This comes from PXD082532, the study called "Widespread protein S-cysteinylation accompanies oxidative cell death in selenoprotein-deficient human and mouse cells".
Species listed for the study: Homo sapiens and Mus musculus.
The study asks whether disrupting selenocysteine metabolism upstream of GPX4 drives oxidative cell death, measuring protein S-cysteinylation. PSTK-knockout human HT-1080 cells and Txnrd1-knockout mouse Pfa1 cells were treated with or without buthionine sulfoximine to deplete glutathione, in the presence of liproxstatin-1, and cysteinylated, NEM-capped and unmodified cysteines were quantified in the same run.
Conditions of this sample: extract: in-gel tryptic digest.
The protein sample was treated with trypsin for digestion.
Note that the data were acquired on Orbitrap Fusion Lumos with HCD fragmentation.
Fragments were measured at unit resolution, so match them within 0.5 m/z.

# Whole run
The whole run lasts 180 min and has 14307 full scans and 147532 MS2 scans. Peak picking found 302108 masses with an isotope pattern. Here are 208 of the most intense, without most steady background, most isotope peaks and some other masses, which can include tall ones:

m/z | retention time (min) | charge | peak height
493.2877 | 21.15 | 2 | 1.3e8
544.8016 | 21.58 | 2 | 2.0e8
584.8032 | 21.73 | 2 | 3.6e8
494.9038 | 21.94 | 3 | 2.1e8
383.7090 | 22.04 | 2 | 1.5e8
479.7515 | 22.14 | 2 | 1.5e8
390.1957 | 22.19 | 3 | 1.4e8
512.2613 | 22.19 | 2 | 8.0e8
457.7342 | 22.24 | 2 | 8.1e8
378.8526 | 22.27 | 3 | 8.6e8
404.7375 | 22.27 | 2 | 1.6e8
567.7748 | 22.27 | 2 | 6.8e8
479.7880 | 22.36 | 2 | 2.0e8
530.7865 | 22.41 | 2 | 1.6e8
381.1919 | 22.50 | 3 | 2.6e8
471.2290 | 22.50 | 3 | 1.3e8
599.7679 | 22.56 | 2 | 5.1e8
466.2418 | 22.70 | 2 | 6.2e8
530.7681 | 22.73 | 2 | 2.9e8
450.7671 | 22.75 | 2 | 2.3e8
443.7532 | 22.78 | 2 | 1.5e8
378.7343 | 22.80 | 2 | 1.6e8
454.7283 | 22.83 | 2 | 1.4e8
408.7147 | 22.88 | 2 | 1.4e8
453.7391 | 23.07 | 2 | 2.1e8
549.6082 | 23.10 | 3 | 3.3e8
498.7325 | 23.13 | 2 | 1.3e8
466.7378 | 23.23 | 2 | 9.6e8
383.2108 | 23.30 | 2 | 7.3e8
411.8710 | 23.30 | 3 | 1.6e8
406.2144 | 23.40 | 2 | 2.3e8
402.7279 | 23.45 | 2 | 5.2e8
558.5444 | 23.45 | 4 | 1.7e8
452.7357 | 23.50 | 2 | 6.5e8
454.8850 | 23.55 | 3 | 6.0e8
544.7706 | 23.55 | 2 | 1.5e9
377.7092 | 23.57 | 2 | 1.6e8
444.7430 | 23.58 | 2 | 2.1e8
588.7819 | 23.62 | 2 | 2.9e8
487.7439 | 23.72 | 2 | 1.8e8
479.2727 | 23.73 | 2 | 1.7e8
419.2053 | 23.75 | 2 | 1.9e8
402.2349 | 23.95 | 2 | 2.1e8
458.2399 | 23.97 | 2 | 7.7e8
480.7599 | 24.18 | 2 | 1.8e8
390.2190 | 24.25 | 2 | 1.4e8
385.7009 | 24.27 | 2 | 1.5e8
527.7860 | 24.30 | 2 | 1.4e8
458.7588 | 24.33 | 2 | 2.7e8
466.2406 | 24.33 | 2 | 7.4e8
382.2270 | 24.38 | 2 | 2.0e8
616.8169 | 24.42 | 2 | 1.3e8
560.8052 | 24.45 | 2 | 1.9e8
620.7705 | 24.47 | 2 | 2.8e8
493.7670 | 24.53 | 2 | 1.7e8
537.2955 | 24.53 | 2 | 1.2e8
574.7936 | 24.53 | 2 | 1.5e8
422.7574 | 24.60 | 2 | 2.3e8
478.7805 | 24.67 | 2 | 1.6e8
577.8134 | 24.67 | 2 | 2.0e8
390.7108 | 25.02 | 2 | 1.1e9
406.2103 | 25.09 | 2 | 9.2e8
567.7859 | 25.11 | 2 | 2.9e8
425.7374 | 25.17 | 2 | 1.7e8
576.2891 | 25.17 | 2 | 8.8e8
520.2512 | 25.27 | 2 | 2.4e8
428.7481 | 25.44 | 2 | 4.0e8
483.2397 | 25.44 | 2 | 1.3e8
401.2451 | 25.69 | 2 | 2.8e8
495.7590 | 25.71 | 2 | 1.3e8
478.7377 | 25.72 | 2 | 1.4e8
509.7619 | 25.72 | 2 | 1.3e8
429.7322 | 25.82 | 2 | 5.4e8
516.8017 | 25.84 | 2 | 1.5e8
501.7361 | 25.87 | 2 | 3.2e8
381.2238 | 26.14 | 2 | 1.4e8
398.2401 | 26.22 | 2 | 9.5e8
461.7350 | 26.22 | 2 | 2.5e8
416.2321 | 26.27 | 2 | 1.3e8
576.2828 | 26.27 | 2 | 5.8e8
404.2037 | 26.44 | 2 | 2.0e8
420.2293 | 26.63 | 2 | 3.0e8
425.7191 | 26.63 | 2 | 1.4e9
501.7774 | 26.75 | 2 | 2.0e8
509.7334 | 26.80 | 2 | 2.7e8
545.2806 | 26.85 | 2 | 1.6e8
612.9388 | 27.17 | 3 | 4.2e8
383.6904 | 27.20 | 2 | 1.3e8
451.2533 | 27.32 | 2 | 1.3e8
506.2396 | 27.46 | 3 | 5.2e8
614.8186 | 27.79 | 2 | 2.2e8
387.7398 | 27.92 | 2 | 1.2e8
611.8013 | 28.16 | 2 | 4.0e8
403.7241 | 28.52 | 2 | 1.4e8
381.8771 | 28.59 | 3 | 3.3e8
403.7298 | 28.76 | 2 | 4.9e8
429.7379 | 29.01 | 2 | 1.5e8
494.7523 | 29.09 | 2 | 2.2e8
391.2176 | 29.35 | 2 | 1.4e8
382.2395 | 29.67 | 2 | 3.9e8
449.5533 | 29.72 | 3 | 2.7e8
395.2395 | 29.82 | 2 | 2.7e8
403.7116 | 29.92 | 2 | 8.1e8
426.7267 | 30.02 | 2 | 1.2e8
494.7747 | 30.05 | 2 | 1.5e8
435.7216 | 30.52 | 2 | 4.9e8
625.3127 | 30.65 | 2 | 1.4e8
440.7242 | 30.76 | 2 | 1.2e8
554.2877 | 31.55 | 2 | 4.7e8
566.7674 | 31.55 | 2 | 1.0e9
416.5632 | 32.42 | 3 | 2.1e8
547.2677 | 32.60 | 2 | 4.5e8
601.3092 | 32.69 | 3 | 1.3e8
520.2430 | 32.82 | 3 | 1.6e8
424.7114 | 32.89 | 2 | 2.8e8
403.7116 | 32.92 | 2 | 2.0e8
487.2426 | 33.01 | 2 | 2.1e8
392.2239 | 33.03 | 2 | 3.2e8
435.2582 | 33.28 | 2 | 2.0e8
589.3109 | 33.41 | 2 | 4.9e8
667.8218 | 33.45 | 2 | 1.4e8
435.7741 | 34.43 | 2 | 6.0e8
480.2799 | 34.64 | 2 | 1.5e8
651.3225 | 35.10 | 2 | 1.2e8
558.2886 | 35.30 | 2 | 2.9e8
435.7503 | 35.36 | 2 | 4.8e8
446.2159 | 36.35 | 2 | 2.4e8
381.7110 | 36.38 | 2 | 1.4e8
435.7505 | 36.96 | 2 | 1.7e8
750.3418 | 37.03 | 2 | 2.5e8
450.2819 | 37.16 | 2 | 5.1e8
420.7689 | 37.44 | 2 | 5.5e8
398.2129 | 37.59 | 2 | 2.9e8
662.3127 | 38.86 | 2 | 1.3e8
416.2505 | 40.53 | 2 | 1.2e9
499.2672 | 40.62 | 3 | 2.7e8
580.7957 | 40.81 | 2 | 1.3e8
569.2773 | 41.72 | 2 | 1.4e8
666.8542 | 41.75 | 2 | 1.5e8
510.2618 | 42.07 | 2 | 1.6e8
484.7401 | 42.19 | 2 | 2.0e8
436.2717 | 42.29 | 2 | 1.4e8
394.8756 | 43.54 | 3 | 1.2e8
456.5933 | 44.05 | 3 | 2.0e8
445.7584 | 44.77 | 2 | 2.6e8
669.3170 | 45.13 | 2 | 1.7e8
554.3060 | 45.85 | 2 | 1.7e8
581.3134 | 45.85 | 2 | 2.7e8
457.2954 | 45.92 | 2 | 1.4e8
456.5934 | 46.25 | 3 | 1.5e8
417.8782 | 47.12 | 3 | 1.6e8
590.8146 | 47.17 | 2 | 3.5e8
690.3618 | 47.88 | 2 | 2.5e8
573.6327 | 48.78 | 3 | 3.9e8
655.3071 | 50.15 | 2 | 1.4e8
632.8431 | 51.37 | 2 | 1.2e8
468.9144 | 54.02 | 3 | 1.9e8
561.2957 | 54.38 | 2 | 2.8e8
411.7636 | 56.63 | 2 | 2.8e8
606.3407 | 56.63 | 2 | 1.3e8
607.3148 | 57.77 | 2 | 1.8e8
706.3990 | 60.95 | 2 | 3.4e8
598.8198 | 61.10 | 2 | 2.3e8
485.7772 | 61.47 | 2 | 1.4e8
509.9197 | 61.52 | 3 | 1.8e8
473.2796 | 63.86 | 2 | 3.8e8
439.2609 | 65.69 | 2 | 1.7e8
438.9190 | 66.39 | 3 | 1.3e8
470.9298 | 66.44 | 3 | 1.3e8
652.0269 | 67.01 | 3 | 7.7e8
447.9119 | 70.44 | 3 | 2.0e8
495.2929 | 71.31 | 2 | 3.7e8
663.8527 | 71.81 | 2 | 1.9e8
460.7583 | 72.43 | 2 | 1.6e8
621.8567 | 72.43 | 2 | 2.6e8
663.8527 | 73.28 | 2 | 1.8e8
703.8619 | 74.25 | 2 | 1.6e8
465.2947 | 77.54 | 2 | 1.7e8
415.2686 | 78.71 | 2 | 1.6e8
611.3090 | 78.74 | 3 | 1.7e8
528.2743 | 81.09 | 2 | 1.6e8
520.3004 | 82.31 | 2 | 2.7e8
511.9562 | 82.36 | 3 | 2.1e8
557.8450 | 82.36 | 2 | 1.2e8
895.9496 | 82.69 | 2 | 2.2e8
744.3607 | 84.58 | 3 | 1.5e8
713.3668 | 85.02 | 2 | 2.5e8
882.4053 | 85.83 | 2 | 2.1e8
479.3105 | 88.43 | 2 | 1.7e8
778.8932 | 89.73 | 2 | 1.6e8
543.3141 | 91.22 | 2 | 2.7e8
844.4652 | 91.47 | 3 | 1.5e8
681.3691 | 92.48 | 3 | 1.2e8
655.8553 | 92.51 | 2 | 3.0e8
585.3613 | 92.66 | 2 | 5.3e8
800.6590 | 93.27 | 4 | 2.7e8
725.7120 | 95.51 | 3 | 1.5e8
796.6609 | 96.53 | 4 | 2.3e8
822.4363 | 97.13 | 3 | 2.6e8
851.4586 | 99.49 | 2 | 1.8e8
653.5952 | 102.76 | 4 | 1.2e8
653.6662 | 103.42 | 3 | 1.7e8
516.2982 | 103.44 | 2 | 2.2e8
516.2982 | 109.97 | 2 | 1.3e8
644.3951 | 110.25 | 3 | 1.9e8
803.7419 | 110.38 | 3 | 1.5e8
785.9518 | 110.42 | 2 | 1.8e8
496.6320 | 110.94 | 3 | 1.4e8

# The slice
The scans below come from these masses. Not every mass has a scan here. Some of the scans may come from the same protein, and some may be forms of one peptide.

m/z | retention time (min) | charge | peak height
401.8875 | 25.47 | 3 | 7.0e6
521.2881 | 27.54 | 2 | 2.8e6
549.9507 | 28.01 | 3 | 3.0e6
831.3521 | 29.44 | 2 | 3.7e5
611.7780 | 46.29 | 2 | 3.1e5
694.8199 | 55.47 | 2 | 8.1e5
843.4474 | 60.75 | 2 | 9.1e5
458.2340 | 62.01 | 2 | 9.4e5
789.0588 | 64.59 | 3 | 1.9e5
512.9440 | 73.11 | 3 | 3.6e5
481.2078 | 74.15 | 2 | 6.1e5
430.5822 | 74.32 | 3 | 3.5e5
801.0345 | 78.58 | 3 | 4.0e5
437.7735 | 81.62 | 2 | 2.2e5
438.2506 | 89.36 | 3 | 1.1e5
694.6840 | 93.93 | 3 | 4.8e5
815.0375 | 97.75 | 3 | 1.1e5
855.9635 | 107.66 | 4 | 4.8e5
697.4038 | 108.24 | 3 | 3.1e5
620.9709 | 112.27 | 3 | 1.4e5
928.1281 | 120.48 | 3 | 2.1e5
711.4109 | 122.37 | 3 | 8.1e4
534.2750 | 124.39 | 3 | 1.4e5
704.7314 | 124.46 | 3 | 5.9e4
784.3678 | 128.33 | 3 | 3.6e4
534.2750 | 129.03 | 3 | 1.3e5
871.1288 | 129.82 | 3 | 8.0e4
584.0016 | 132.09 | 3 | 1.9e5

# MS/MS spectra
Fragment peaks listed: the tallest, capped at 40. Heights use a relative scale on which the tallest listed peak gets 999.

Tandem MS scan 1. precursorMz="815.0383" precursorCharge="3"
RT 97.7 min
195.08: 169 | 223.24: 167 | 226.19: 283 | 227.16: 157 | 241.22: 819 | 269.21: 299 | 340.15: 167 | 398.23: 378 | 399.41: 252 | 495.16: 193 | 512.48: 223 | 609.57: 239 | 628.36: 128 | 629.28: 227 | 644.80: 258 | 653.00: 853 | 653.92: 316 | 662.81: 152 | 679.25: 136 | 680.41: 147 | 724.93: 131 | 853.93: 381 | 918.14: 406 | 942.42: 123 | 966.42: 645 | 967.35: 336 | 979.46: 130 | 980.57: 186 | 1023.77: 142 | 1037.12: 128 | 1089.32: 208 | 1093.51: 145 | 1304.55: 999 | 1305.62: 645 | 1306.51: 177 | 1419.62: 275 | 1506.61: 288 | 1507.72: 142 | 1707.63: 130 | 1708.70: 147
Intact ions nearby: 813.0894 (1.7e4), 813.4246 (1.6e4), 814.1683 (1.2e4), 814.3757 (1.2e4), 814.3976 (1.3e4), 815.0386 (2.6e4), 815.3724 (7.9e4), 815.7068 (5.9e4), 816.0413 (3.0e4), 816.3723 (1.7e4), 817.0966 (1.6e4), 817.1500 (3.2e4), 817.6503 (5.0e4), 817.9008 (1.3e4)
Peak identities: 679.25 y4, 340.15 y4++, 979.46 y6 +YH, 1093.51 y7 +N, 1304.55 y9 +PN, 653.00 y9++, 1419.62 y10 +D, 1506.61 y11 +S, 853.93 y13++ +SL, 918.14 y14++ +Q, 966.42 y15++ +P, 1023.77 y16++ +N, 269.21 b2 +[Acetyl]-IL, 398.23 b3 +E, 241.22 a2, 1305.62 y9 isotope, 1507.72 y11 isotope
Potential peptides:
1) [Acetyl]-ILENPQSLSDPNNYHEFC[Nethylmaleimide]R	80%
From: Exportin-7 (XPO7, Q9UIA9, Homo sapiens), if the peptide is right

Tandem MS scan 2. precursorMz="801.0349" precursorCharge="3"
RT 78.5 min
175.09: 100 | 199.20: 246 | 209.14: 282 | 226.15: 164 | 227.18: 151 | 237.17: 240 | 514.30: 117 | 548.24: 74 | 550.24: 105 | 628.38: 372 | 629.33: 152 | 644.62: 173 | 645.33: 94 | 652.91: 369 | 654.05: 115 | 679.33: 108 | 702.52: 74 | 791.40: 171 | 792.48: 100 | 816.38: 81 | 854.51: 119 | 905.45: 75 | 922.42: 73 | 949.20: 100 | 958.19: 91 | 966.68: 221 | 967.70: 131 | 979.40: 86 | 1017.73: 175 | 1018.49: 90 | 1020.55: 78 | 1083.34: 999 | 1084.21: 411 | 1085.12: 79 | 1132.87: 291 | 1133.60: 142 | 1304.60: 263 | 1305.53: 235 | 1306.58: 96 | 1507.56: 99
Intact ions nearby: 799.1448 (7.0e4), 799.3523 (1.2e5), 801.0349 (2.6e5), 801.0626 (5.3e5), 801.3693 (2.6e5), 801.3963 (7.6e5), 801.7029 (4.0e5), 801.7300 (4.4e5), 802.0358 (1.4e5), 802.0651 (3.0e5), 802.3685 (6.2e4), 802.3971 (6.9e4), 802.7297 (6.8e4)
Peak identities: 175.09 y1 +R, 550.24 y3 +FC[Nethylmaleimide], 679.33 y4 +E, 816.38 y5 +H, 979.40 y6 +Y, 1304.60 y9 +PNN, 652.91 y9++, 966.68 y15++, 209.14 b2-H2O, 199.20 a2, 1305.53 y9 isotope
Potential peptides:
1) ILENPQSLSDPNNYHEFC[Nethylmaleimide]R	90%
From: Exportin-7 (XPO7, Q9UIA9, Homo sapiens)

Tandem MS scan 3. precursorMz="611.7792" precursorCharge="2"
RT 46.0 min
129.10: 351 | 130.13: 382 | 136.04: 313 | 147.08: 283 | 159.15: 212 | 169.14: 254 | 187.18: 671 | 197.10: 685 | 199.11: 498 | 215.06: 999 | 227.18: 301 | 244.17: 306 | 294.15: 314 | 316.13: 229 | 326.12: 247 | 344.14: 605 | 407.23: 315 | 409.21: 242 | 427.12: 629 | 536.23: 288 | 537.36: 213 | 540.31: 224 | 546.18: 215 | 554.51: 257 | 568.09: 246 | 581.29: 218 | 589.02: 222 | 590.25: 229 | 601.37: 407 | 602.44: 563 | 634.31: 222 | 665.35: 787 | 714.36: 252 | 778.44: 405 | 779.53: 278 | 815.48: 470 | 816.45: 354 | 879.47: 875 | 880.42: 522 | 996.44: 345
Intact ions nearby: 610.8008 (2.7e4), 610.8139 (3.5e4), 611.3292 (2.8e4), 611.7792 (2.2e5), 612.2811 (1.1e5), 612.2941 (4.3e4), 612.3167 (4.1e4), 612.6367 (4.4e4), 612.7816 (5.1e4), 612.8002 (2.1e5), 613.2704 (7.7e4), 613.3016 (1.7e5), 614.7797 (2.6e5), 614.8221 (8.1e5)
Peak identities: 147.08 y1 +K, 294.15 y2 +M[Oxidation], 407.23 y3 +L, 536.23 y4 +E, 665.35 y5 +E, 778.44 y6 +L, 187.18 b2 +EG, 316.13 b3 +E, 129.10 y1-H2O, 169.14 b2-H2O, 427.12 b4-H2O, 540.31 b5-H2O, 159.15 a2, 602.44 prec-H2O++
Potential peptides:
1) EGEELEELM[Oxidation]K	99%
From: Plastin-1 (PLS1, Q14651, Homo sapiens)

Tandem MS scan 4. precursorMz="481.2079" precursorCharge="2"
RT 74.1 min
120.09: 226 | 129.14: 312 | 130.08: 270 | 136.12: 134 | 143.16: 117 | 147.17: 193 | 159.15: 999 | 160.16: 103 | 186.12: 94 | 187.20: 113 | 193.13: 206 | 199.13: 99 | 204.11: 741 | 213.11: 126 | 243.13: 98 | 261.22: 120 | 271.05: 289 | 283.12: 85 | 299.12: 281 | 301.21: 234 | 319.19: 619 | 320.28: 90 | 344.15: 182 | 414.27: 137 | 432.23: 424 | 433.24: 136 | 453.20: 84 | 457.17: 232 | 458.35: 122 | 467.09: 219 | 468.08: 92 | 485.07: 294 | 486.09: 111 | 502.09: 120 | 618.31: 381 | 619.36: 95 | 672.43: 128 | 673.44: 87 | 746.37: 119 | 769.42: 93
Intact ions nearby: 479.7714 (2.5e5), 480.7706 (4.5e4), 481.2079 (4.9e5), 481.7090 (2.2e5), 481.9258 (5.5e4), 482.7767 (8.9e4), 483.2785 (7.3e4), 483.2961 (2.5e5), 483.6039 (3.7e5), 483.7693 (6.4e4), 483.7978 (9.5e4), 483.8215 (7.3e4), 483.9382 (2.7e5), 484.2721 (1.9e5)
Peak identities: 147.17 y1 +K, 204.11 y2 +G, 319.19 y3 +D, 432.23 y4 +L, 618.31 y5 +W, 344.15 b2 +C[Nethylmaleimide]D, 129.14 y1-H2O, 186.12 y2-H2O, 414.27 y4-H2O, 502.09 a3, 159.15 immonium W, 433.24 y4 isotope, 619.36 y5 isotope
Potential peptides:
1) C[Nethylmaleimide]DWLDGK	99%
From: Peptidyl-prolyl cis-trans isomerase H (PPIH, O43447, Homo sapiens)

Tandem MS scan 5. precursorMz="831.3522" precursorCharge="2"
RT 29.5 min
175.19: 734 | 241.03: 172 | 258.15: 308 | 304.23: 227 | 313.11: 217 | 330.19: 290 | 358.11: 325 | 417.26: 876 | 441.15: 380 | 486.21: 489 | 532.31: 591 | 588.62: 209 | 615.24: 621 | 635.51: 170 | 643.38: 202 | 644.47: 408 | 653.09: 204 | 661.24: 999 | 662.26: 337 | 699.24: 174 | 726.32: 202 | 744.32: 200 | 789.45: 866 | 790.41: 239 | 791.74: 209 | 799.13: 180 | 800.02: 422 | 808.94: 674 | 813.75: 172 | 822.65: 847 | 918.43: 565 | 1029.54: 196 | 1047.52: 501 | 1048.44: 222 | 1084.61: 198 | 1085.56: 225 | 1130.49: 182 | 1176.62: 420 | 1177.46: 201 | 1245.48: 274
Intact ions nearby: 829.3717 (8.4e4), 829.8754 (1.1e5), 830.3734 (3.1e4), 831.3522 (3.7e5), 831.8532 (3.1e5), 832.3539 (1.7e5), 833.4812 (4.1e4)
Peak identities: 175.19 y1 +R, 304.23 y2 +E, 417.26 y3 +L, 532.31 y4 +D, 661.24 y5 +E, 789.45 y6 +K, 918.43 y7 +E, 1047.52 y8 +E, 1176.62 y9 +E, 653.09 y10++ +Q, 358.11 b2 +C[Nethylmaleimide]E, 486.21 b3 +Q, 615.24 b4 +E, 744.32 b5 +E, 1130.49 b8 +EKE, 1245.48 b9 +D, 643.38 y5-H2O, 1029.54 y8-H2O, 726.32 b5-H2O, 330.19 a2, 822.65 prec-H2O++, 662.26 y5 isotope, 790.41 y6 isotope, 1048.44 y8 isotope, 1177.46 y9 isotope
Potential peptides:
1) C[Nethylmaleimide]EQEEEKEDLER	99%
From: Rab3 GTPase-activating protein catalytic subunit (RAB3GAP1, Q15042, Homo sapiens)

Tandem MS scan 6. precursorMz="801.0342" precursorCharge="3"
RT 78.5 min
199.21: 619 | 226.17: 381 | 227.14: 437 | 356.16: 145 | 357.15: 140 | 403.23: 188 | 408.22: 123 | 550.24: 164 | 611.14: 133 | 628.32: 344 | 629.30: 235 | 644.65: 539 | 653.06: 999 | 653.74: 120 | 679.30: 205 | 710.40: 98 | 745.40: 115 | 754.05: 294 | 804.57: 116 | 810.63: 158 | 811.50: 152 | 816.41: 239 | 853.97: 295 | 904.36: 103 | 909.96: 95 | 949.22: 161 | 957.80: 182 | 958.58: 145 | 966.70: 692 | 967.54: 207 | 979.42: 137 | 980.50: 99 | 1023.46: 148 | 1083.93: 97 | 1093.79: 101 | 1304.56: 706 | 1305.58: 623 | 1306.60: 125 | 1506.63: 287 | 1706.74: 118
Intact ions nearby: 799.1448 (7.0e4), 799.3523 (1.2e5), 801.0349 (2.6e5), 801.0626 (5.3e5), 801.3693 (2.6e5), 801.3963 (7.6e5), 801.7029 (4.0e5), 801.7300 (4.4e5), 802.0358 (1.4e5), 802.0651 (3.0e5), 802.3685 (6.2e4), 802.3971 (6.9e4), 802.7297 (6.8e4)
The same precursor as scan 2 and at about the same time. Recurring here: scan 2's y3, y4, y5, y6, y9, y9++ and y15++.
Peak identities: 403.23 y2 +C[Nethylmaleimide]R, 550.24 y3 +F, 679.30 y4 +E, 816.41 y5 +H, 979.42 y6 +Y, 1304.56 y9 +PNN, 653.06 y9++, 710.40 y10++ +D, 1506.63 y11 +S, 754.05 y11++, 810.63 y12++ +L, 1706.74 y13 +S, 853.97 y13++, 966.70 y15++ +PQ, 644.65 y15+++, 1023.46 y16++ +N, 227.14 b2 +IL, 356.16 b3 +E, 199.21 a2, 980.50 y6 isotope, 1305.58 y9 isotope
Potential peptides:
1) ILENPQSLSDPNNYHEFC[Nethylmaleimide]R	99%
From: Exportin-7 (XPO7, Q9UIA9, Homo sapiens)

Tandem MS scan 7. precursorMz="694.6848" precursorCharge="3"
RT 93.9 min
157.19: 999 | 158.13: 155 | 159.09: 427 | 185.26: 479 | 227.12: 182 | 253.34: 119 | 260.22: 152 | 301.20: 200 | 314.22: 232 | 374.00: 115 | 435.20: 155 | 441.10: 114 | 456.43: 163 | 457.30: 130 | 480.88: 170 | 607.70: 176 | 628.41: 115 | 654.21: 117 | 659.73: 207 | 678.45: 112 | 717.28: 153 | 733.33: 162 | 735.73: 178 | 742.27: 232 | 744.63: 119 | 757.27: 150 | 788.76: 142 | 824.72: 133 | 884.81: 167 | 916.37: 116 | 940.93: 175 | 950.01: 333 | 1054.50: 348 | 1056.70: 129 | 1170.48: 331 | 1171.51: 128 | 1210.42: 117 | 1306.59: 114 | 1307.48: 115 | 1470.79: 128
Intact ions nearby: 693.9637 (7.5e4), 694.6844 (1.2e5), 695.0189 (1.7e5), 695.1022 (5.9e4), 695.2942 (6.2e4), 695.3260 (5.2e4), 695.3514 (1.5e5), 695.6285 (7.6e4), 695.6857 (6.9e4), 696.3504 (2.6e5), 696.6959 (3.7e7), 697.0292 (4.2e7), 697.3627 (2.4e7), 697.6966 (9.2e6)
Peak identities: 260.22 y2 +LK, 456.43 y4 +PV, 1054.50 y9, 1306.59 y11 +HD, 654.21 y11++, 735.73 y12++ +Y, 884.81 y14++ +LW, 185.26 b2 +AI, 314.22 b3 +E, 157.19 a2, 159.09 immonium W, 1307.48 y11 isotope
Potential peptides:
1) AIELWYHDPAC[Nethylmaleimide]TTPVLK	99%
From: Exportin-7 (XPO7, Q9UIA9, Homo sapiens)

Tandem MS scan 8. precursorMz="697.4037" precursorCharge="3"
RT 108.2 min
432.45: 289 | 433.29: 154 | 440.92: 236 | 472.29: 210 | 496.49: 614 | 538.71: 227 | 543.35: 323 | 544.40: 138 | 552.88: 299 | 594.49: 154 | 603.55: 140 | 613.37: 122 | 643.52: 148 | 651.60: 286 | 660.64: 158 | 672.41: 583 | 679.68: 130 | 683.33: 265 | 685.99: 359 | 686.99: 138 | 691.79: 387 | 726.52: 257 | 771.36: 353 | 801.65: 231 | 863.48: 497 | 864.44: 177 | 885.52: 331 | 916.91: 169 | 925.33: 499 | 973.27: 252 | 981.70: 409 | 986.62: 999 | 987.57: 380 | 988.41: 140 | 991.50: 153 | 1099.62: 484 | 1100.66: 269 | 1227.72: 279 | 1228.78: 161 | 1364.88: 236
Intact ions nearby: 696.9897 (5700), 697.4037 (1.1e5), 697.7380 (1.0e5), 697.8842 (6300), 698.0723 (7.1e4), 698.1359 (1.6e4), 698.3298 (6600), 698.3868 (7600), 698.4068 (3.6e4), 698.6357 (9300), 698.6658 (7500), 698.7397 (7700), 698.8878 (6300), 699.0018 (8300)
Peak identities: 472.29 y4, 543.35 y5 +A, 672.41 y6 +E, 771.36 y7 +V, 885.52 y8 +N, 986.62 y9 +T, 1099.62 y10 +I, 1227.72 y11 +Q, 1364.88 y12 +H, 683.33 y12++, 925.33 y16++, 981.70 y17++ +L, 613.37 b5, 726.52 b6 +I, 863.48 b7 +H, 432.45 b7++, 991.50 b8 +Q, 496.49 b8++, 552.88 b9++ +I, 603.55 b10++ +T, 660.64 b11++ +N, 440.92 b11+++, 594.49 b10-H2O++, 651.60 b11-H2O++, 691.79 prec-H2O+++, 544.40 y5 isotope, 864.44 b7 isotope, 987.57 y9 isotope, 1100.66 y10 isotope, 1228.78 y11 isotope
Potential peptides:
1) KLEEIIHQITNVEALIAR	99%
From: Rab3 GTPase-activating protein catalytic subunit (RAB3GAP1, Q15042, Homo sapiens)

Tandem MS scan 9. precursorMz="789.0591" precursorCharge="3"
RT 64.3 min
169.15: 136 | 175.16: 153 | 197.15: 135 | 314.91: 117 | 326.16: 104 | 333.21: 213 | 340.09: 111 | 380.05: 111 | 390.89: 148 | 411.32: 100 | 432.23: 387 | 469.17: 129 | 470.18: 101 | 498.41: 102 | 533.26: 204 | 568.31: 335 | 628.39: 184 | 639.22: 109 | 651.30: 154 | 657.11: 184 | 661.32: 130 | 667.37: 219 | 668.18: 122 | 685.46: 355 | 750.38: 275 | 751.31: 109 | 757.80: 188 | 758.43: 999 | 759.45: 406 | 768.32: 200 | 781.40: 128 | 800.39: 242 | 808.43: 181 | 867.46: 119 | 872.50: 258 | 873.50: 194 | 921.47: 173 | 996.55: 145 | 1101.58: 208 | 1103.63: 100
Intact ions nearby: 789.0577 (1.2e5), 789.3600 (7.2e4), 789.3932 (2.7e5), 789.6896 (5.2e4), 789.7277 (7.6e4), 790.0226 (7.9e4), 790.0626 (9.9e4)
Peak identities: 175.16 y1 +R, 432.23 y4 +SAV, 533.26 y5 +T, 661.32 y6 +Q, 758.43 y7 +P, 872.50 y8 +N, 1101.58 y10 +NN[Deamidated], 657.11 y12++ +PN, 685.46 y13++ +G, 197.15 b2 +VP, 326.16 b3 +E, 568.31 b5 +IE, 667.37 b6 +V, 768.32 b7 +T, 867.46 b8 +V, 996.55 b9 +E, 169.15 a2, 411.32 a4, 668.18 b6 isotope, 759.45 y7 isotope
Potential peptides:
1) VPEIEVTVEGPNNN[Deamidated]NPQTSAVR	30%
2) VPEIEVTVEGPNN[Deamidated]NNPQTSAVR	30%
3) VPEIEVTVEGPNNNN[Deamidated]PQTSAVR	25%
4) VPEIEVTVEGPN[Deamidated]NNNPQTSAVR	10%
Localization is not certain.
From: General transcription factor II-I (GTF2I, P78347, Homo sapiens)

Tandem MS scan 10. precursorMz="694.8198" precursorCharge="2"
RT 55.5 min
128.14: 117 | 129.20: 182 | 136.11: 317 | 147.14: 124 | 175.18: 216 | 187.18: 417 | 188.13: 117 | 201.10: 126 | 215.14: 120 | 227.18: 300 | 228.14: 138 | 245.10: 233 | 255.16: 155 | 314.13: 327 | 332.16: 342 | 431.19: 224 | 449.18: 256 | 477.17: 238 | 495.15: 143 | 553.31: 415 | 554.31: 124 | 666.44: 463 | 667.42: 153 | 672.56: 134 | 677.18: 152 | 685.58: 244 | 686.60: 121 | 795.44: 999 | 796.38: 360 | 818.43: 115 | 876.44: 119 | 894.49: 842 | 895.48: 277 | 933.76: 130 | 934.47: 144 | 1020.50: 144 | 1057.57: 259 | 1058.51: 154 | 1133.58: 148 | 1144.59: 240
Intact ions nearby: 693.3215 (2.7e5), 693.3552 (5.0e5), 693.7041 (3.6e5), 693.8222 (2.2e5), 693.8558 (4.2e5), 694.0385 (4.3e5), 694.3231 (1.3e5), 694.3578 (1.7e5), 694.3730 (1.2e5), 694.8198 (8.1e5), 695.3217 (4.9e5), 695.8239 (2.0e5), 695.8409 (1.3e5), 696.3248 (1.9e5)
Peak identities: 175.18 y1 +R, 553.31 y4 +SQY, 666.44 y5 +L, 795.44 y6 +E, 894.49 y7 +V, 1057.57 y8 +Y, 1144.59 y9 +S, 245.10 b2 +[Acetyl]-SD, 332.16 b3 +S, 495.15 b4 +Y, 449.18 y3-NH3, 876.44 y7-H2O, 227.18 b2-H2O, 314.13 b3-H2O, 477.17 b4-H2O, 818.43 b7-H2O, 136.11 immonium Y, 554.31 y4 isotope, 667.42 y5 isotope, 796.38 y6 isotope, 895.48 y7 isotope, 1058.51 y8 isotope
Potential peptides:
1) [Acetyl]-SDSYVELSQYR	85%
From: Nuclear cap-binding protein subunit 2 (NCBP2, P52298, Homo sapiens)

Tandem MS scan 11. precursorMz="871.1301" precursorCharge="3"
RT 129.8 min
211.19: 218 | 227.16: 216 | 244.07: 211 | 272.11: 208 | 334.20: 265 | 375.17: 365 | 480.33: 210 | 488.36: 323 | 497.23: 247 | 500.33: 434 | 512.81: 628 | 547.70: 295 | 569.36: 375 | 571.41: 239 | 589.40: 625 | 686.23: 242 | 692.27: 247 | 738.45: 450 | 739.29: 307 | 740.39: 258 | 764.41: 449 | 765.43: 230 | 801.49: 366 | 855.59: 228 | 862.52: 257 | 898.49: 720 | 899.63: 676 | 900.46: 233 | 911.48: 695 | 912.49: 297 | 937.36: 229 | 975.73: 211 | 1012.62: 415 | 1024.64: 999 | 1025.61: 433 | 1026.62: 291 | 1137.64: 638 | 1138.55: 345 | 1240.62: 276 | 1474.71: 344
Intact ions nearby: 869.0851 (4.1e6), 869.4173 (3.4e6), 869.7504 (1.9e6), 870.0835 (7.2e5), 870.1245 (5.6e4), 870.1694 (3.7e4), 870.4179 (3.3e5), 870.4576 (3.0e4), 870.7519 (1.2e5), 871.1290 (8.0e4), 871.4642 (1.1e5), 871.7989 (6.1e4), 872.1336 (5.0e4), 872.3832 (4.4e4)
Peak identities: no assignments
Potential peptides: unknown

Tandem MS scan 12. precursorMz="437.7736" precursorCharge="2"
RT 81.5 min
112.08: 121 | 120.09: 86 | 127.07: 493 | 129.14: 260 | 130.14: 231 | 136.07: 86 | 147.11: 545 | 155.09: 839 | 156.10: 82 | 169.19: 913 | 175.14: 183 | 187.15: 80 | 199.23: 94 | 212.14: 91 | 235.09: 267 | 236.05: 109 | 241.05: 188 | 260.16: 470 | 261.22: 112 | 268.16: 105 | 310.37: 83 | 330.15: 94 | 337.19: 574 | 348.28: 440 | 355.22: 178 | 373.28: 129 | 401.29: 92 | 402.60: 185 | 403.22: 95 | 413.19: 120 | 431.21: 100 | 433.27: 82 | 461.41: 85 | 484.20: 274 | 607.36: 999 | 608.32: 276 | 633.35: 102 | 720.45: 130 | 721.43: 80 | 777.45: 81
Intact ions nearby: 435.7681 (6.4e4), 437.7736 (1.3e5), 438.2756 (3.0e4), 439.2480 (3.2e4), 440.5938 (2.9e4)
Peak identities: 147.11 y1 +K, 260.16 y2 +I, 373.28 y3 +I, 607.36 y5 +SF, 720.45 y6 +I, 777.45 y7 +G, 155.09 b2 +[Delta:H(2)C(2)]-AG, 268.16 b3 +I, 355.22 b4 +S, 129.14 y1-H2O, 337.19 b4-H2O, 484.20 b5-H2O, 127.07 a2, 120.09 immonium F, 608.32 y5 isotope, 721.43 y6 isotope
Potential peptides:
1) [Delta:H(2)C(2)]-AGISFIIK	90%
From: General transcription factor II-I (GTF2I, P78347, Homo sapiens)

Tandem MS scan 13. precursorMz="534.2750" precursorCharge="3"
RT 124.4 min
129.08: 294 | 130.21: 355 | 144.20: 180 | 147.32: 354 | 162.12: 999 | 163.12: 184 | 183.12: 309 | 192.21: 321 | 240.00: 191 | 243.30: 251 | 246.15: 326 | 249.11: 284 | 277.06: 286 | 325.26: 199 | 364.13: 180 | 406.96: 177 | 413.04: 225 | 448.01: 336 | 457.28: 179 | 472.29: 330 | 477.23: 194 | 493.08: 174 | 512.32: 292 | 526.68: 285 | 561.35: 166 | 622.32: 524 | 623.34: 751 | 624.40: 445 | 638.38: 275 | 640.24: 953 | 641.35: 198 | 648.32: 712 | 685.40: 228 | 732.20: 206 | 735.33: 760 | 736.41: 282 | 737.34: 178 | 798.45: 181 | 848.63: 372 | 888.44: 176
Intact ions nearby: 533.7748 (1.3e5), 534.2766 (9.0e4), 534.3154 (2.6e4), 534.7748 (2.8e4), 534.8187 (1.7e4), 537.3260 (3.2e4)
Peak identities: 246.15 y2 +VK, 561.35 y5 +ISD, 648.32 y6 +S, 735.33 y7 +S, 277.06 b2 +[Acetyl]-SF, 640.24 b5 +FSE, 477.23 b8++ +IIS, 129.08 y1-H2O, 249.11 a2, 641.35 b5 isotope
Potential peptides:
1) [Acetyl]-SFFSEIISSISDVK	75%
From: Serine/threonine-protein phosphatase 2A 55 kDa regulatory subunit B alpha isoform (PPP2R2A, P63151, Homo sapiens) (or a close relative), if the peptide is right

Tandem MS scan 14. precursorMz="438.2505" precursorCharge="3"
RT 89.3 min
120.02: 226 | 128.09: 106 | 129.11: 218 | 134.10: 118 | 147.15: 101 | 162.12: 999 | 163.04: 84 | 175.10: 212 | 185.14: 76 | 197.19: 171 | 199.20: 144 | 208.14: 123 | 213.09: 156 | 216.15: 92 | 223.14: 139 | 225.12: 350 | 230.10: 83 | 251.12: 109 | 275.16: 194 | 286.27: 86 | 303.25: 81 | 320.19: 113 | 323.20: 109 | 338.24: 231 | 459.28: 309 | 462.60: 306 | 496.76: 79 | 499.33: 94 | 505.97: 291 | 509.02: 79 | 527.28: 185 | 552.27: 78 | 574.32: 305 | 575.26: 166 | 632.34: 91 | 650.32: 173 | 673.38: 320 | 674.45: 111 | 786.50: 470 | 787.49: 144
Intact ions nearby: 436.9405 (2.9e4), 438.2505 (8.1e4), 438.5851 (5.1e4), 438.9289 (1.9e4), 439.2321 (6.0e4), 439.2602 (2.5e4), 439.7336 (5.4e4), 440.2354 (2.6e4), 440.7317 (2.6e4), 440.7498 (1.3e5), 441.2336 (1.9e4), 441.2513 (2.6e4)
Peak identities: 175.10 y1 +R, 303.25 y2 +K, 459.28 y4 +GV, 230.10 y4++, 574.32 y5 +D, 673.38 y6 +V, 225.12 y6+++, 786.50 y7 +L, 462.60 y8++ +H, 527.28 b4, 162.12 a1, 275.16 a2, 505.97 y9++ or b9++, 120.02 immonium F, 674.45 y6 isotope, 787.49 y7 isotope
Potential peptides:
1) [Acetyl]-FLSHLVDGVKR	85%
From: Exportin-7 (XPO7, Q9UIA9, Homo sapiens)

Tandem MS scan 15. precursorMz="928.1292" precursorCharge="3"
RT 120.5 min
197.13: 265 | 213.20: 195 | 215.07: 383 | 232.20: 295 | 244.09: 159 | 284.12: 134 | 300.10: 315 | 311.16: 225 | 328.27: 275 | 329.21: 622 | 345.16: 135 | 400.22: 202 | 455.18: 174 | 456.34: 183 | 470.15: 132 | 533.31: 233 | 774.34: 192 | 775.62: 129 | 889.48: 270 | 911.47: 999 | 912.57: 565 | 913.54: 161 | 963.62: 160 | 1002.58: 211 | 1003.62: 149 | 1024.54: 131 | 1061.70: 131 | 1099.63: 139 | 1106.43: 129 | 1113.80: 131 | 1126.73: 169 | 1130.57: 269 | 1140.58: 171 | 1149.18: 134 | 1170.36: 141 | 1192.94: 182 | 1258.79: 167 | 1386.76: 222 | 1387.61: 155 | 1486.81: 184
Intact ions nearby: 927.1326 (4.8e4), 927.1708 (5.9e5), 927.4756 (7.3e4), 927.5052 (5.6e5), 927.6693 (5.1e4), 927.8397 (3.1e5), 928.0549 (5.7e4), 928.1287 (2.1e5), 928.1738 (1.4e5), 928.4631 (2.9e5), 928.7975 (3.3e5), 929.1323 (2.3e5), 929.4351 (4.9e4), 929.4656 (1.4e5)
Peak identities: 232.20 y2 +GR, 345.16 y3 +I, 533.31 y5 +ST, 774.34 y7 +QL, 889.48 y8 +D, 1002.58 y9 +L, 1130.57 y10 +Q, 1258.79 y11 +Q, 1386.76 y12 +Q, 1106.43 y20++, 215.07 b2 +[Acetyl]-DG, 911.47 b8, 456.34 b8++, 197.13 b2-H2O, 311.16 b3-NH3, 300.10 a3, 328.27 b3 or y3-NH3, 912.57 b8 isotope, 1003.62 y9 isotope, 1387.61 y12 isotope
Potential peptides:
1) [Acetyl]-DGLEDPLEDTGLVQQQLDQLSTIGR	85%
From: Exportin-7 (XPO7, Q9UIA9, Homo sapiens)

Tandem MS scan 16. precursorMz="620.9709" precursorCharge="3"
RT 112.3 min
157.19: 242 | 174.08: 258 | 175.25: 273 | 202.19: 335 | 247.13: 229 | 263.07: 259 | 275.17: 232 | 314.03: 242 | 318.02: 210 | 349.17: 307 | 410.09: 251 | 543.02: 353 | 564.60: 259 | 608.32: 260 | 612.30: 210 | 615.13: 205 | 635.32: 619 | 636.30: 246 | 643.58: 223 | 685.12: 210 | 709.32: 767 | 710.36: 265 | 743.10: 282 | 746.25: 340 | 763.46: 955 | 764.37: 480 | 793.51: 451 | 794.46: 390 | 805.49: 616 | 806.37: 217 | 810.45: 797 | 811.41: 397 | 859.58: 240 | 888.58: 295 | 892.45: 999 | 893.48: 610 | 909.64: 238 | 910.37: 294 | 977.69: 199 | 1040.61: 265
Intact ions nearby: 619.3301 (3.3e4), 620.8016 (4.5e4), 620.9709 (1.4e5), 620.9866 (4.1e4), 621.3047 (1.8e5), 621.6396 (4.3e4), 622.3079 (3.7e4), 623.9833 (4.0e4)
Peak identities: 275.17 y3 +GAK, 608.32 y5 +WF, 709.32 y6 +T, 810.45 y7 +T, 805.49 b6, 615.13 prec-H2O+++, 710.36 y6 isotope, 806.37 b6 isotope, 811.41 y7 isotope
Potential peptides:
1) KDWLFDM[Oxidation]VTTWFGAK	99%
From: Small subunit processome component 20 homolog (UTP20, O75691, Homo sapiens)

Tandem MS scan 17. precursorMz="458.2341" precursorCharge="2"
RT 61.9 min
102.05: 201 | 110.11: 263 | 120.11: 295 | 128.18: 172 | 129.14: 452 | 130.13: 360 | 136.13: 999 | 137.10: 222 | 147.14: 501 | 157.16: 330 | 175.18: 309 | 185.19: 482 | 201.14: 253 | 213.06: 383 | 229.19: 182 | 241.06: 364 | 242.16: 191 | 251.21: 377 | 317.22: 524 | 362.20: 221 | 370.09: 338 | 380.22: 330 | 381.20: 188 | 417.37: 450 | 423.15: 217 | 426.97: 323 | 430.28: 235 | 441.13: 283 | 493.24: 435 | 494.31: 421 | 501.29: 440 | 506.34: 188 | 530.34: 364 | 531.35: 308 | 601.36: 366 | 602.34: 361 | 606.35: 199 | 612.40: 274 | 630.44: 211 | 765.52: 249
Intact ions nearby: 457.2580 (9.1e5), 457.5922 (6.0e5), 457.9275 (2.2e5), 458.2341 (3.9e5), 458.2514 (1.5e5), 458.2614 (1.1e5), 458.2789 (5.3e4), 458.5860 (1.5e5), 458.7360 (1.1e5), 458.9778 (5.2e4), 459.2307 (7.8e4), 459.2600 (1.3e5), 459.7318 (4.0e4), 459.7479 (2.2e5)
Peak identities: 147.14 y1 +K, 317.22 y3 +GL, 430.28 y4 +L, 501.29 y5 +A, 251.21 y5++, 630.44 y6 +E, 129.14 y1-H2O, 612.40 y6-H2O, 201.14 a1
Potential peptides:
1) C[Nethylmaleimide]GEALGLK	99%
From: General transcription factor II-I (GTF2I, P78347, Homo sapiens)

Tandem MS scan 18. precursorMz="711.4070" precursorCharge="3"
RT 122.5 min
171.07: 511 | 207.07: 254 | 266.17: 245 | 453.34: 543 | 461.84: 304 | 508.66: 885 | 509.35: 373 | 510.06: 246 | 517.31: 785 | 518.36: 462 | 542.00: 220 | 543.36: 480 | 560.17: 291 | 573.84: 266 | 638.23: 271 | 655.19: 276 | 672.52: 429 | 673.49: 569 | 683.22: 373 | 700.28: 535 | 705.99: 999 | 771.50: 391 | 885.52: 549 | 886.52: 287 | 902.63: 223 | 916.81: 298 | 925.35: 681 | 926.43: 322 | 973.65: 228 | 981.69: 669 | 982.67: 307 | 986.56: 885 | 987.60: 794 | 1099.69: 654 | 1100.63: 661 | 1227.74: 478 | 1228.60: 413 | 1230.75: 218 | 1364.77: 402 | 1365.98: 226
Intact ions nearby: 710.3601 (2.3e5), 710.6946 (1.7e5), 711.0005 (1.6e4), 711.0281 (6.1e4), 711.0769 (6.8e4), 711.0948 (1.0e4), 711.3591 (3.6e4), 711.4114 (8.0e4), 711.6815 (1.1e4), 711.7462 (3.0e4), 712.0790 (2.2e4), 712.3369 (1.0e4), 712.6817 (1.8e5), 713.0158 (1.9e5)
Compared with scan 8, this peptide measures about 42.01 Da heavier. The peaks in common include that scan's y8, y9, y10, y11, y12, y12++, y16++ and y17++. Moved by the same mass, divided by the ion's charge: that scan's b7++ to 453.34, b8++ to 517.31, b9++ to 573.84.
Peak identities: 543.36 y5, 771.50 y7 +VE, 885.52 y8 +N, 986.56 y9 +T, 1099.69 y10 +I, 1227.74 y11 +Q, 1364.77 y12 +H, 683.22 y12++, 925.35 y16++, 981.69 y17++ +L, 171.07 b1 +[Acetyl]-K, 207.07 b3++ +LE, 453.34 b7++, 517.31 b8++ +Q, 573.84 b9++ +I, 916.81 y16-NH3++, 266.17 b2-H2O, 1230.75 b10-NH3, 672.52 y6 or b11-H2O++, 886.52 y8 isotope, 1228.60 y11 isotope
Potential peptides:
1) [Acetyl]-KLEEIIHQITNVEALIAR	90%
From: Rab3 GTPase-activating protein catalytic subunit (RAB3GAP1, Q15042, Homo sapiens)

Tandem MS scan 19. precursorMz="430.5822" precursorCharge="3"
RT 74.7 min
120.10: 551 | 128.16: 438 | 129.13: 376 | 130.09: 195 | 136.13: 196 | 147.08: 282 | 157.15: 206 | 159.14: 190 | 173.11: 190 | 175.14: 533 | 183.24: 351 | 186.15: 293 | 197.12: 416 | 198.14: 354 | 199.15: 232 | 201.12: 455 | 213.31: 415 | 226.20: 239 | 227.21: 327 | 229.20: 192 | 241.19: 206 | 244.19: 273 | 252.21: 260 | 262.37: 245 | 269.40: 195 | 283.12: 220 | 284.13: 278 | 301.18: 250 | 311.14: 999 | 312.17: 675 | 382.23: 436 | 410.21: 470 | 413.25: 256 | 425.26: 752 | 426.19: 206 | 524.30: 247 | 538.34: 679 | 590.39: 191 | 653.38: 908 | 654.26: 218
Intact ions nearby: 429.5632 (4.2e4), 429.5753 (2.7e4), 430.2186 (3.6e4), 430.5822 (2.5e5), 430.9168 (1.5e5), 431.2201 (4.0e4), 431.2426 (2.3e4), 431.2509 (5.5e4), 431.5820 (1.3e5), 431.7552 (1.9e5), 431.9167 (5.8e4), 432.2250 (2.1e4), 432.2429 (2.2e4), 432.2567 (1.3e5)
Peak identities: 175.14 y1 +R, 312.17 y2 +H, 425.26 y3 +I, 213.31 y3++, 538.34 y4 +I, 653.38 y5 +D, 197.12 b2 +[Delta:H(2)C(2)]-LG, 311.14 b3 +N, 410.21 b4 +V, 524.30 b5 +N, 157.15 y1-H2O, 283.12 a3, 426.19 y3 isotope, 654.26 y5 isotope
Potential peptides:
1) [Delta:H(2)C(2)]-LGNVNIDIIHR	90%
From: Small subunit processome component 20 homolog (UTP20, O75691, Homo sapiens)

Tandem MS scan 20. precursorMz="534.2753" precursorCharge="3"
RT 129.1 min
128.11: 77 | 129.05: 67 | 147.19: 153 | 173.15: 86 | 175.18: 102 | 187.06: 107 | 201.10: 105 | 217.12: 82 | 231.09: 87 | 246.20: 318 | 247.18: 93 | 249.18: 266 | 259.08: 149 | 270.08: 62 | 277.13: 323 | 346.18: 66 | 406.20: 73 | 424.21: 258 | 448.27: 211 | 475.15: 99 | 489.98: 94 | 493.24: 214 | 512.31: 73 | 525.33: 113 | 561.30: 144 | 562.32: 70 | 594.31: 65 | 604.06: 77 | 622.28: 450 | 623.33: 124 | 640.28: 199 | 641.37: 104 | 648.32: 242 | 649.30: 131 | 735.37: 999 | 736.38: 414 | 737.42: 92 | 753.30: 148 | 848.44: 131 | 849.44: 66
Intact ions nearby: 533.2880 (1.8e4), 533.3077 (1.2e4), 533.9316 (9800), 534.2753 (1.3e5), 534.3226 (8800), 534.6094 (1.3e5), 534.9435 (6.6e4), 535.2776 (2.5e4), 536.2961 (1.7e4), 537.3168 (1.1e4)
Peak identities: 147.19 y1 +K, 246.20 y2 +V, 448.27 y4 +SD, 561.30 y5 +I, 648.32 y6 +S, 735.37 y7 +S, 848.44 y8 +I, 277.13 b2 +[Acetyl]-SF, 424.21 b3 +F, 640.28 b5 +SE, 753.30 b6 +I, 259.08 b2-H2O, 406.20 b3-H2O, 493.24 b4-H2O, 622.28 b5-H2O, 249.18 a2, 562.32 y5 isotope, 623.33 b5-H2O isotope, 641.37 b5 isotope, 649.30 y6 isotope, 849.44 y8 isotope
Potential peptides:
1) [Acetyl]-SFFSEIISSISDVK	85%
From: Serine/threonine-protein phosphatase 2A 55 kDa regulatory subunit B alpha isoform (PPP2R2A, P63151, Homo sapiens) (or a close relative)

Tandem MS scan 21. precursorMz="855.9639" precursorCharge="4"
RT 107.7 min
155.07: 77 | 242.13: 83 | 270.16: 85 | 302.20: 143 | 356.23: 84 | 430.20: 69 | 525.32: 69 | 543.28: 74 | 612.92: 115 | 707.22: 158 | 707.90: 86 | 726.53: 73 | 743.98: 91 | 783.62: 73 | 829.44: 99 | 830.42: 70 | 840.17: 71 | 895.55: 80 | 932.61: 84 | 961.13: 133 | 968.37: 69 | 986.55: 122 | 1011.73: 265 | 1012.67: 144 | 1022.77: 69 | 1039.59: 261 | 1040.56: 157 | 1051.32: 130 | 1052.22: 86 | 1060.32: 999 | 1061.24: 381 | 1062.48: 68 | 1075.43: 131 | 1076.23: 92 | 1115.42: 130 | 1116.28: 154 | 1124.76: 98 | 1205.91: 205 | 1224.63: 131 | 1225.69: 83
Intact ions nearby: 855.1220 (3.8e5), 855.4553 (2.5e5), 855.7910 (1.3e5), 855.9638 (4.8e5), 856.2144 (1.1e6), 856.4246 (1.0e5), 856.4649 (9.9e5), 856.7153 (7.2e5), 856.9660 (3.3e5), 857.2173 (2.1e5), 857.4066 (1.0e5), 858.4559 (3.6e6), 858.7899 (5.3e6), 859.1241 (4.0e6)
Peak identities: 829.44 y6, 1039.59 y8 +PL, 1224.63 y10 +GK, 612.92 y10++, 783.62 y13++ +LLD, 840.17 y14++ +L, 932.61 y16++ +GQ, 961.13 y17++ +G, 1060.32 y19++ +PT, 707.22 y19+++, 1205.91 y21++ +YQ, 430.20 b5, 543.28 b6 +L, 1051.32 y19-H2O++, 270.16 b3-H2O, 525.32 b6-H2O, 1011.73 y18++ or b10, 1040.56 y8 isotope, 1225.69 y10 isotope
Potential peptides:
1) STVAALLQNLYQPTGGQLLLDGKPLPQYEHR	90%
From: Antigen peptide transporter 1 (TAP1, Q03518, Homo sapiens)

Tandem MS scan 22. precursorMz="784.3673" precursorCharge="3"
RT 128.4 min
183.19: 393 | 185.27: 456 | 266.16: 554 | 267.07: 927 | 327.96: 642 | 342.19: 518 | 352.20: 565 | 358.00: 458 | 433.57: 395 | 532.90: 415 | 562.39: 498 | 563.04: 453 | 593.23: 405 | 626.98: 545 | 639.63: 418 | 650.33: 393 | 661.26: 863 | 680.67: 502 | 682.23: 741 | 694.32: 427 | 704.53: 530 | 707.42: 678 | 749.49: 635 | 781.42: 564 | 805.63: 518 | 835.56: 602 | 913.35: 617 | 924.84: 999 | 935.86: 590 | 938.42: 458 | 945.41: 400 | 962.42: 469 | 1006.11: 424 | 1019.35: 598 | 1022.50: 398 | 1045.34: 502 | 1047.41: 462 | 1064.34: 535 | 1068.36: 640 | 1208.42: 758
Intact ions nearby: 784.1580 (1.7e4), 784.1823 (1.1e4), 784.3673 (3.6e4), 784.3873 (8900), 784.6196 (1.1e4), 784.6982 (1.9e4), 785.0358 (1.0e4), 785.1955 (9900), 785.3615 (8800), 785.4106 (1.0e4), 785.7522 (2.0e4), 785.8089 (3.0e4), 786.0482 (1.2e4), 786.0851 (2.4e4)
Peak identities: no assignments
Potential peptides: not identified

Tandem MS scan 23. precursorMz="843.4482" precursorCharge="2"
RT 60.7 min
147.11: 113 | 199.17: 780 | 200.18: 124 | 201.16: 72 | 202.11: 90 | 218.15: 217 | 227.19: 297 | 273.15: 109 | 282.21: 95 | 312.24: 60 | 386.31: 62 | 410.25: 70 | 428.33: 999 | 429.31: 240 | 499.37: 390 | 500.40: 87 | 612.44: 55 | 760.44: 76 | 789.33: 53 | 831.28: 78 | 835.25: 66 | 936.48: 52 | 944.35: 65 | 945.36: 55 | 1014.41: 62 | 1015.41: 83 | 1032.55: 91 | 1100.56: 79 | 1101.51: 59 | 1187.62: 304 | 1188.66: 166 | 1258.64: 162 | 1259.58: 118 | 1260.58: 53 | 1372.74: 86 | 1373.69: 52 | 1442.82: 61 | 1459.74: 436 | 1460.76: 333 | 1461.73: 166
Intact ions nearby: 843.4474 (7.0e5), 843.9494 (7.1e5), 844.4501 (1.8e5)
Peak identities: 1187.62 y11, 1258.64 y12 +A, 428.33 b4, 499.37 b5 +A, 612.44 b6 +I, 312.24 b3-NH3, 410.25 b4-H2O, 429.31 b4 isotope, 500.40 b5 isotope, 1188.66 y11 isotope, 1259.58 y12 isotope
Potential peptides:
1) [Delta:H(2)C(2)]-SSQVAIEALSAMPTVR	40%
From: Antigen peptide transporter 1 (TAP1, Q03518, Homo sapiens), if the peptide is right

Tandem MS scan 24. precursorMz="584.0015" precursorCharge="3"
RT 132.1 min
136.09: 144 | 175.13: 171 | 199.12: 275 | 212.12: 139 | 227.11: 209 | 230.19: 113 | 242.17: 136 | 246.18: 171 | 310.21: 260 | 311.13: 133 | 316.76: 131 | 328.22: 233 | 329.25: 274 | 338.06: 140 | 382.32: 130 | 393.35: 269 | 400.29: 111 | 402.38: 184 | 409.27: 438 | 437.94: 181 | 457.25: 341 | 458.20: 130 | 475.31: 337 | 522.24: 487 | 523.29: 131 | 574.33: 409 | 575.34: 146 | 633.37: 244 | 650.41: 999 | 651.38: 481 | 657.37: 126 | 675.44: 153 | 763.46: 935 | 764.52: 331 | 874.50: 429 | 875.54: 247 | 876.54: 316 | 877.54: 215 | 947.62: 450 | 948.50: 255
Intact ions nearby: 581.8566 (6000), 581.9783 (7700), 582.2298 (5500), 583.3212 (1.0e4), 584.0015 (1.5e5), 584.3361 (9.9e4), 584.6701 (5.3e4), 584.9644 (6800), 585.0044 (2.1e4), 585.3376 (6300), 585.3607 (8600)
Peak identities: 175.13 y1 +R, 246.18 y2 +A, 409.27 y3 +Y, 522.24 y4 +L, 650.41 y5 +Q, 763.46 y6 +I, 382.32 y6++, 876.54 y7 +L, 947.62 y8 +A, 227.11 b2 +[Acetyl]-LA, 328.22 b3 +T, 475.31 b4 +F, 574.33 b5 +V, 675.44 b6 +T, 402.38 b7++ +Q, 874.50 b8 +A, 437.94 b8++, 633.37 y5-NH3, 310.21 b3-H2O, 457.25 b4-H2O, 657.37 b6-H2O, 393.35 b7-H2O++, 199.12 a2, 136.09 immonium Y, 458.20 b4-H2O isotope, 523.29 y4 isotope, 575.34 b5 isotope, 651.38 y5 isotope, 764.52 y6 isotope, 875.54 b8 isotope, 877.54 y7 isotope, 948.50 y8 isotope
Potential peptides:
1) [Acetyl]-LATFVTQALIQLYAR	85%
From: Exportin-7 (XPO7, Q9UIA9, Homo sapiens)

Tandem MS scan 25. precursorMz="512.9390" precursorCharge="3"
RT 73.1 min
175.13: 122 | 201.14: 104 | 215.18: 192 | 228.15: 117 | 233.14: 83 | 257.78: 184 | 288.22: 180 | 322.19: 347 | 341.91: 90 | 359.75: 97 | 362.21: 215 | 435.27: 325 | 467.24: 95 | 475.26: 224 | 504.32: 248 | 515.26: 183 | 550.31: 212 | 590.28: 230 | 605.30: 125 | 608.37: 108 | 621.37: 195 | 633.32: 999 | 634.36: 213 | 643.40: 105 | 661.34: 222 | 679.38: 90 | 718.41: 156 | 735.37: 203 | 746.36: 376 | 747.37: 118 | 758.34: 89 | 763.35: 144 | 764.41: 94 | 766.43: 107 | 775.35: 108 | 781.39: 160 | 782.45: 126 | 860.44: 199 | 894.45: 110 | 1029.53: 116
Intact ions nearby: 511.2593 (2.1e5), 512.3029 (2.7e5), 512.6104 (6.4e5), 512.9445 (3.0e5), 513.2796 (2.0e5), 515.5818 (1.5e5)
Peak identities: 175.13 y1 +R, 288.22 y2 +L, 257.78 y4++ +PE, 643.40 y5 +E, 322.19 y5++, 661.34 y11++, 467.24 b4, 781.39 b7 +ISN, 894.45 b8 +L, 763.35 b7-H2O
Potential peptides:
1) [Acetyl]-SSIHISNLEPELR	85%
From: Sideroflexin-3 (SFXN3, Q9BWM7, Homo sapiens)

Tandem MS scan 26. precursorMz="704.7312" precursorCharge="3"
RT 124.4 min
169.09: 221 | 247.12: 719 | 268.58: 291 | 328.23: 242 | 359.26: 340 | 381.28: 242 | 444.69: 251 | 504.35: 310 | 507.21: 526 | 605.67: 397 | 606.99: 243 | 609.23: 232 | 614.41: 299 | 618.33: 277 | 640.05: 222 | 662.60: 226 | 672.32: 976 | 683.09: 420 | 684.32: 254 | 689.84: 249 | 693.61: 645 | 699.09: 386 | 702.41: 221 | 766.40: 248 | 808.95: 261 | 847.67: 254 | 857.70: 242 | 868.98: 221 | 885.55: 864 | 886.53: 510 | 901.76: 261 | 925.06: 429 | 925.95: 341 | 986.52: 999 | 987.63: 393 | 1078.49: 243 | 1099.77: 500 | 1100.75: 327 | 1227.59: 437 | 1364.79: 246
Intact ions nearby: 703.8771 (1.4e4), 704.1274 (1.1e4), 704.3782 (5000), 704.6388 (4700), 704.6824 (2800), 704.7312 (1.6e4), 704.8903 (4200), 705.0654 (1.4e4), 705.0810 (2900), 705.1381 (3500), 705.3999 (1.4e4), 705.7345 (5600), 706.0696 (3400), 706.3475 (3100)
Peak identities: 359.26 y3 +IAR, 672.32 y6 +EAL, 885.55 y8 +NV, 986.52 y9 +T, 1099.77 y10 +I, 1364.79 y12 +HQ, 683.09 y12++, 507.21 b8++, 618.33 b5-NH3, 925.06 b16-H2O++, 614.41 y11++ or b10++, 1227.59 b10 or y11, 699.09 prec-H2O+++, 886.53 y8 isotope, 987.63 y9 isotope, 1100.75 y10 isotope
Potential peptides:
1) KLEEIIHQITNVEALIAR with a sodium ion in place of a proton (+21.982 Da); the site is not settled	40%
From: Rab3 GTPase-activating protein catalytic subunit (RAB3GAP1, Q15042, Homo sapiens), if the peptide is right

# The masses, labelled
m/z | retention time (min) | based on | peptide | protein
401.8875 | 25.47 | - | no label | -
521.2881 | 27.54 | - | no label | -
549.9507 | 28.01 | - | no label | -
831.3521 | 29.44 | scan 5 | C[Nethylmaleimide]EQEEEKEDLER | RAB3GAP1
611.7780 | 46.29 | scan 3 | EGEELEELM[Oxidation]K | PLS1
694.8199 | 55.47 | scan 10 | [Acetyl]-SDSYVELSQYR | NCBP2
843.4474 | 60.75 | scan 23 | [Delta:H(2)C(2)]-SSQVAIEALSAMPTVR (only a guess) | TAP1, if the peptide is right
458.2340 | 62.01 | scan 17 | C[Nethylmaleimide]GEALGLK | GTF2I
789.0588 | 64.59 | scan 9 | VPEIEVTVEGPNNN[Deamidated]NPQTSAVR (site uncertain) | GTF2I
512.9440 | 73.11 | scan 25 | [Acetyl]-SSIHISNLEPELR | SFXN3
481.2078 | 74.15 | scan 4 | C[Nethylmaleimide]DWLDGK | PPIH
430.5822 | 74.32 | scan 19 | [Delta:H(2)C(2)]-LGNVNIDIIHR | UTP20
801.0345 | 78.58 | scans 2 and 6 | ILENPQSLSDPNNYHEFC[Nethylmaleimide]R | XPO7
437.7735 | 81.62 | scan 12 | [Delta:H(2)C(2)]-AGISFIIK | GTF2I
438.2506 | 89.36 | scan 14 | [Acetyl]-FLSHLVDGVKR | XPO7
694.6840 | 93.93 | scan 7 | AIELWYHDPAC[Nethylmaleimide]TTPVLK | XPO7
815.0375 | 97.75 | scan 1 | [Acetyl]-ILENPQSLSDPNNYHEFC[Nethylmaleimide]R (uncertain) | XPO7, if the peptide is right
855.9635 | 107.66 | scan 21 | STVAALLQNLYQPTGGQLLLDGKPLPQYEHR | TAP1
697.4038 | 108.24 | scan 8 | KLEEIIHQITNVEALIAR | RAB3GAP1
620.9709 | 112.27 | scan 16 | KDWLFDM[Oxidation]VTTWFGAK | UTP20
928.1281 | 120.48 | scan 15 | [Acetyl]-DGLEDPLEDTGLVQQQLDQLSTIGR | XPO7
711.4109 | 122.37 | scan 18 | [Acetyl]-KLEEIIHQITNVEALIAR | RAB3GAP1
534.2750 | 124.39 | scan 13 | [Acetyl]-SFFSEIISSISDVK (uncertain) | PPP2R2A (or a close relative), if the peptide is right
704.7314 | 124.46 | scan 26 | KLEEIIHQITNVEALIAR with a sodium ion in place of a proton (+21.982 Da); the site is not settled (only a guess) | RAB3GAP1, if the peptide is right
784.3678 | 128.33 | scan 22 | no label | -
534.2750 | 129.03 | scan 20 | [Acetyl]-SFFSEIISSISDVK | PPP2R2A (or a close relative)
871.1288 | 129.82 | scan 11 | no label | -
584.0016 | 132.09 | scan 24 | [Acetyl]-LATFVTQALIQLYAR | XPO7

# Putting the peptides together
- Scans 2, 6, 7, 14, 15 and 24: 5 peptides of Exportin-7 (XPO7, Q9UIA9, Homo sapiens). These scans cover residues 100-114, 303-332, 427-451 and 757-773 of its 1087 residues. Scan 1 may belong here too.
- Scans 5, 8 and 18: 2 peptides of Rab3 GTPase-activating protein catalytic subunit (RAB3GAP1, Q15042, Homo sapiens). These scans cover residues 828-845 and 858-869 of its 981 residues. Scan 26 may belong here too.
- Scans 9, 12 and 17: 3 peptides of General transcription factor II-I (GTF2I, P78347, Homo sapiens). These scans cover residues 178-185, 681-702 and 745-752 of its 998 residues.
- Scans 16 and 19: 2 peptides of Small subunit processome component 20 homolog (UTP20, O75691, Homo sapiens). These scans cover residues 23-33 and 2362-2376 of its 2785 residues.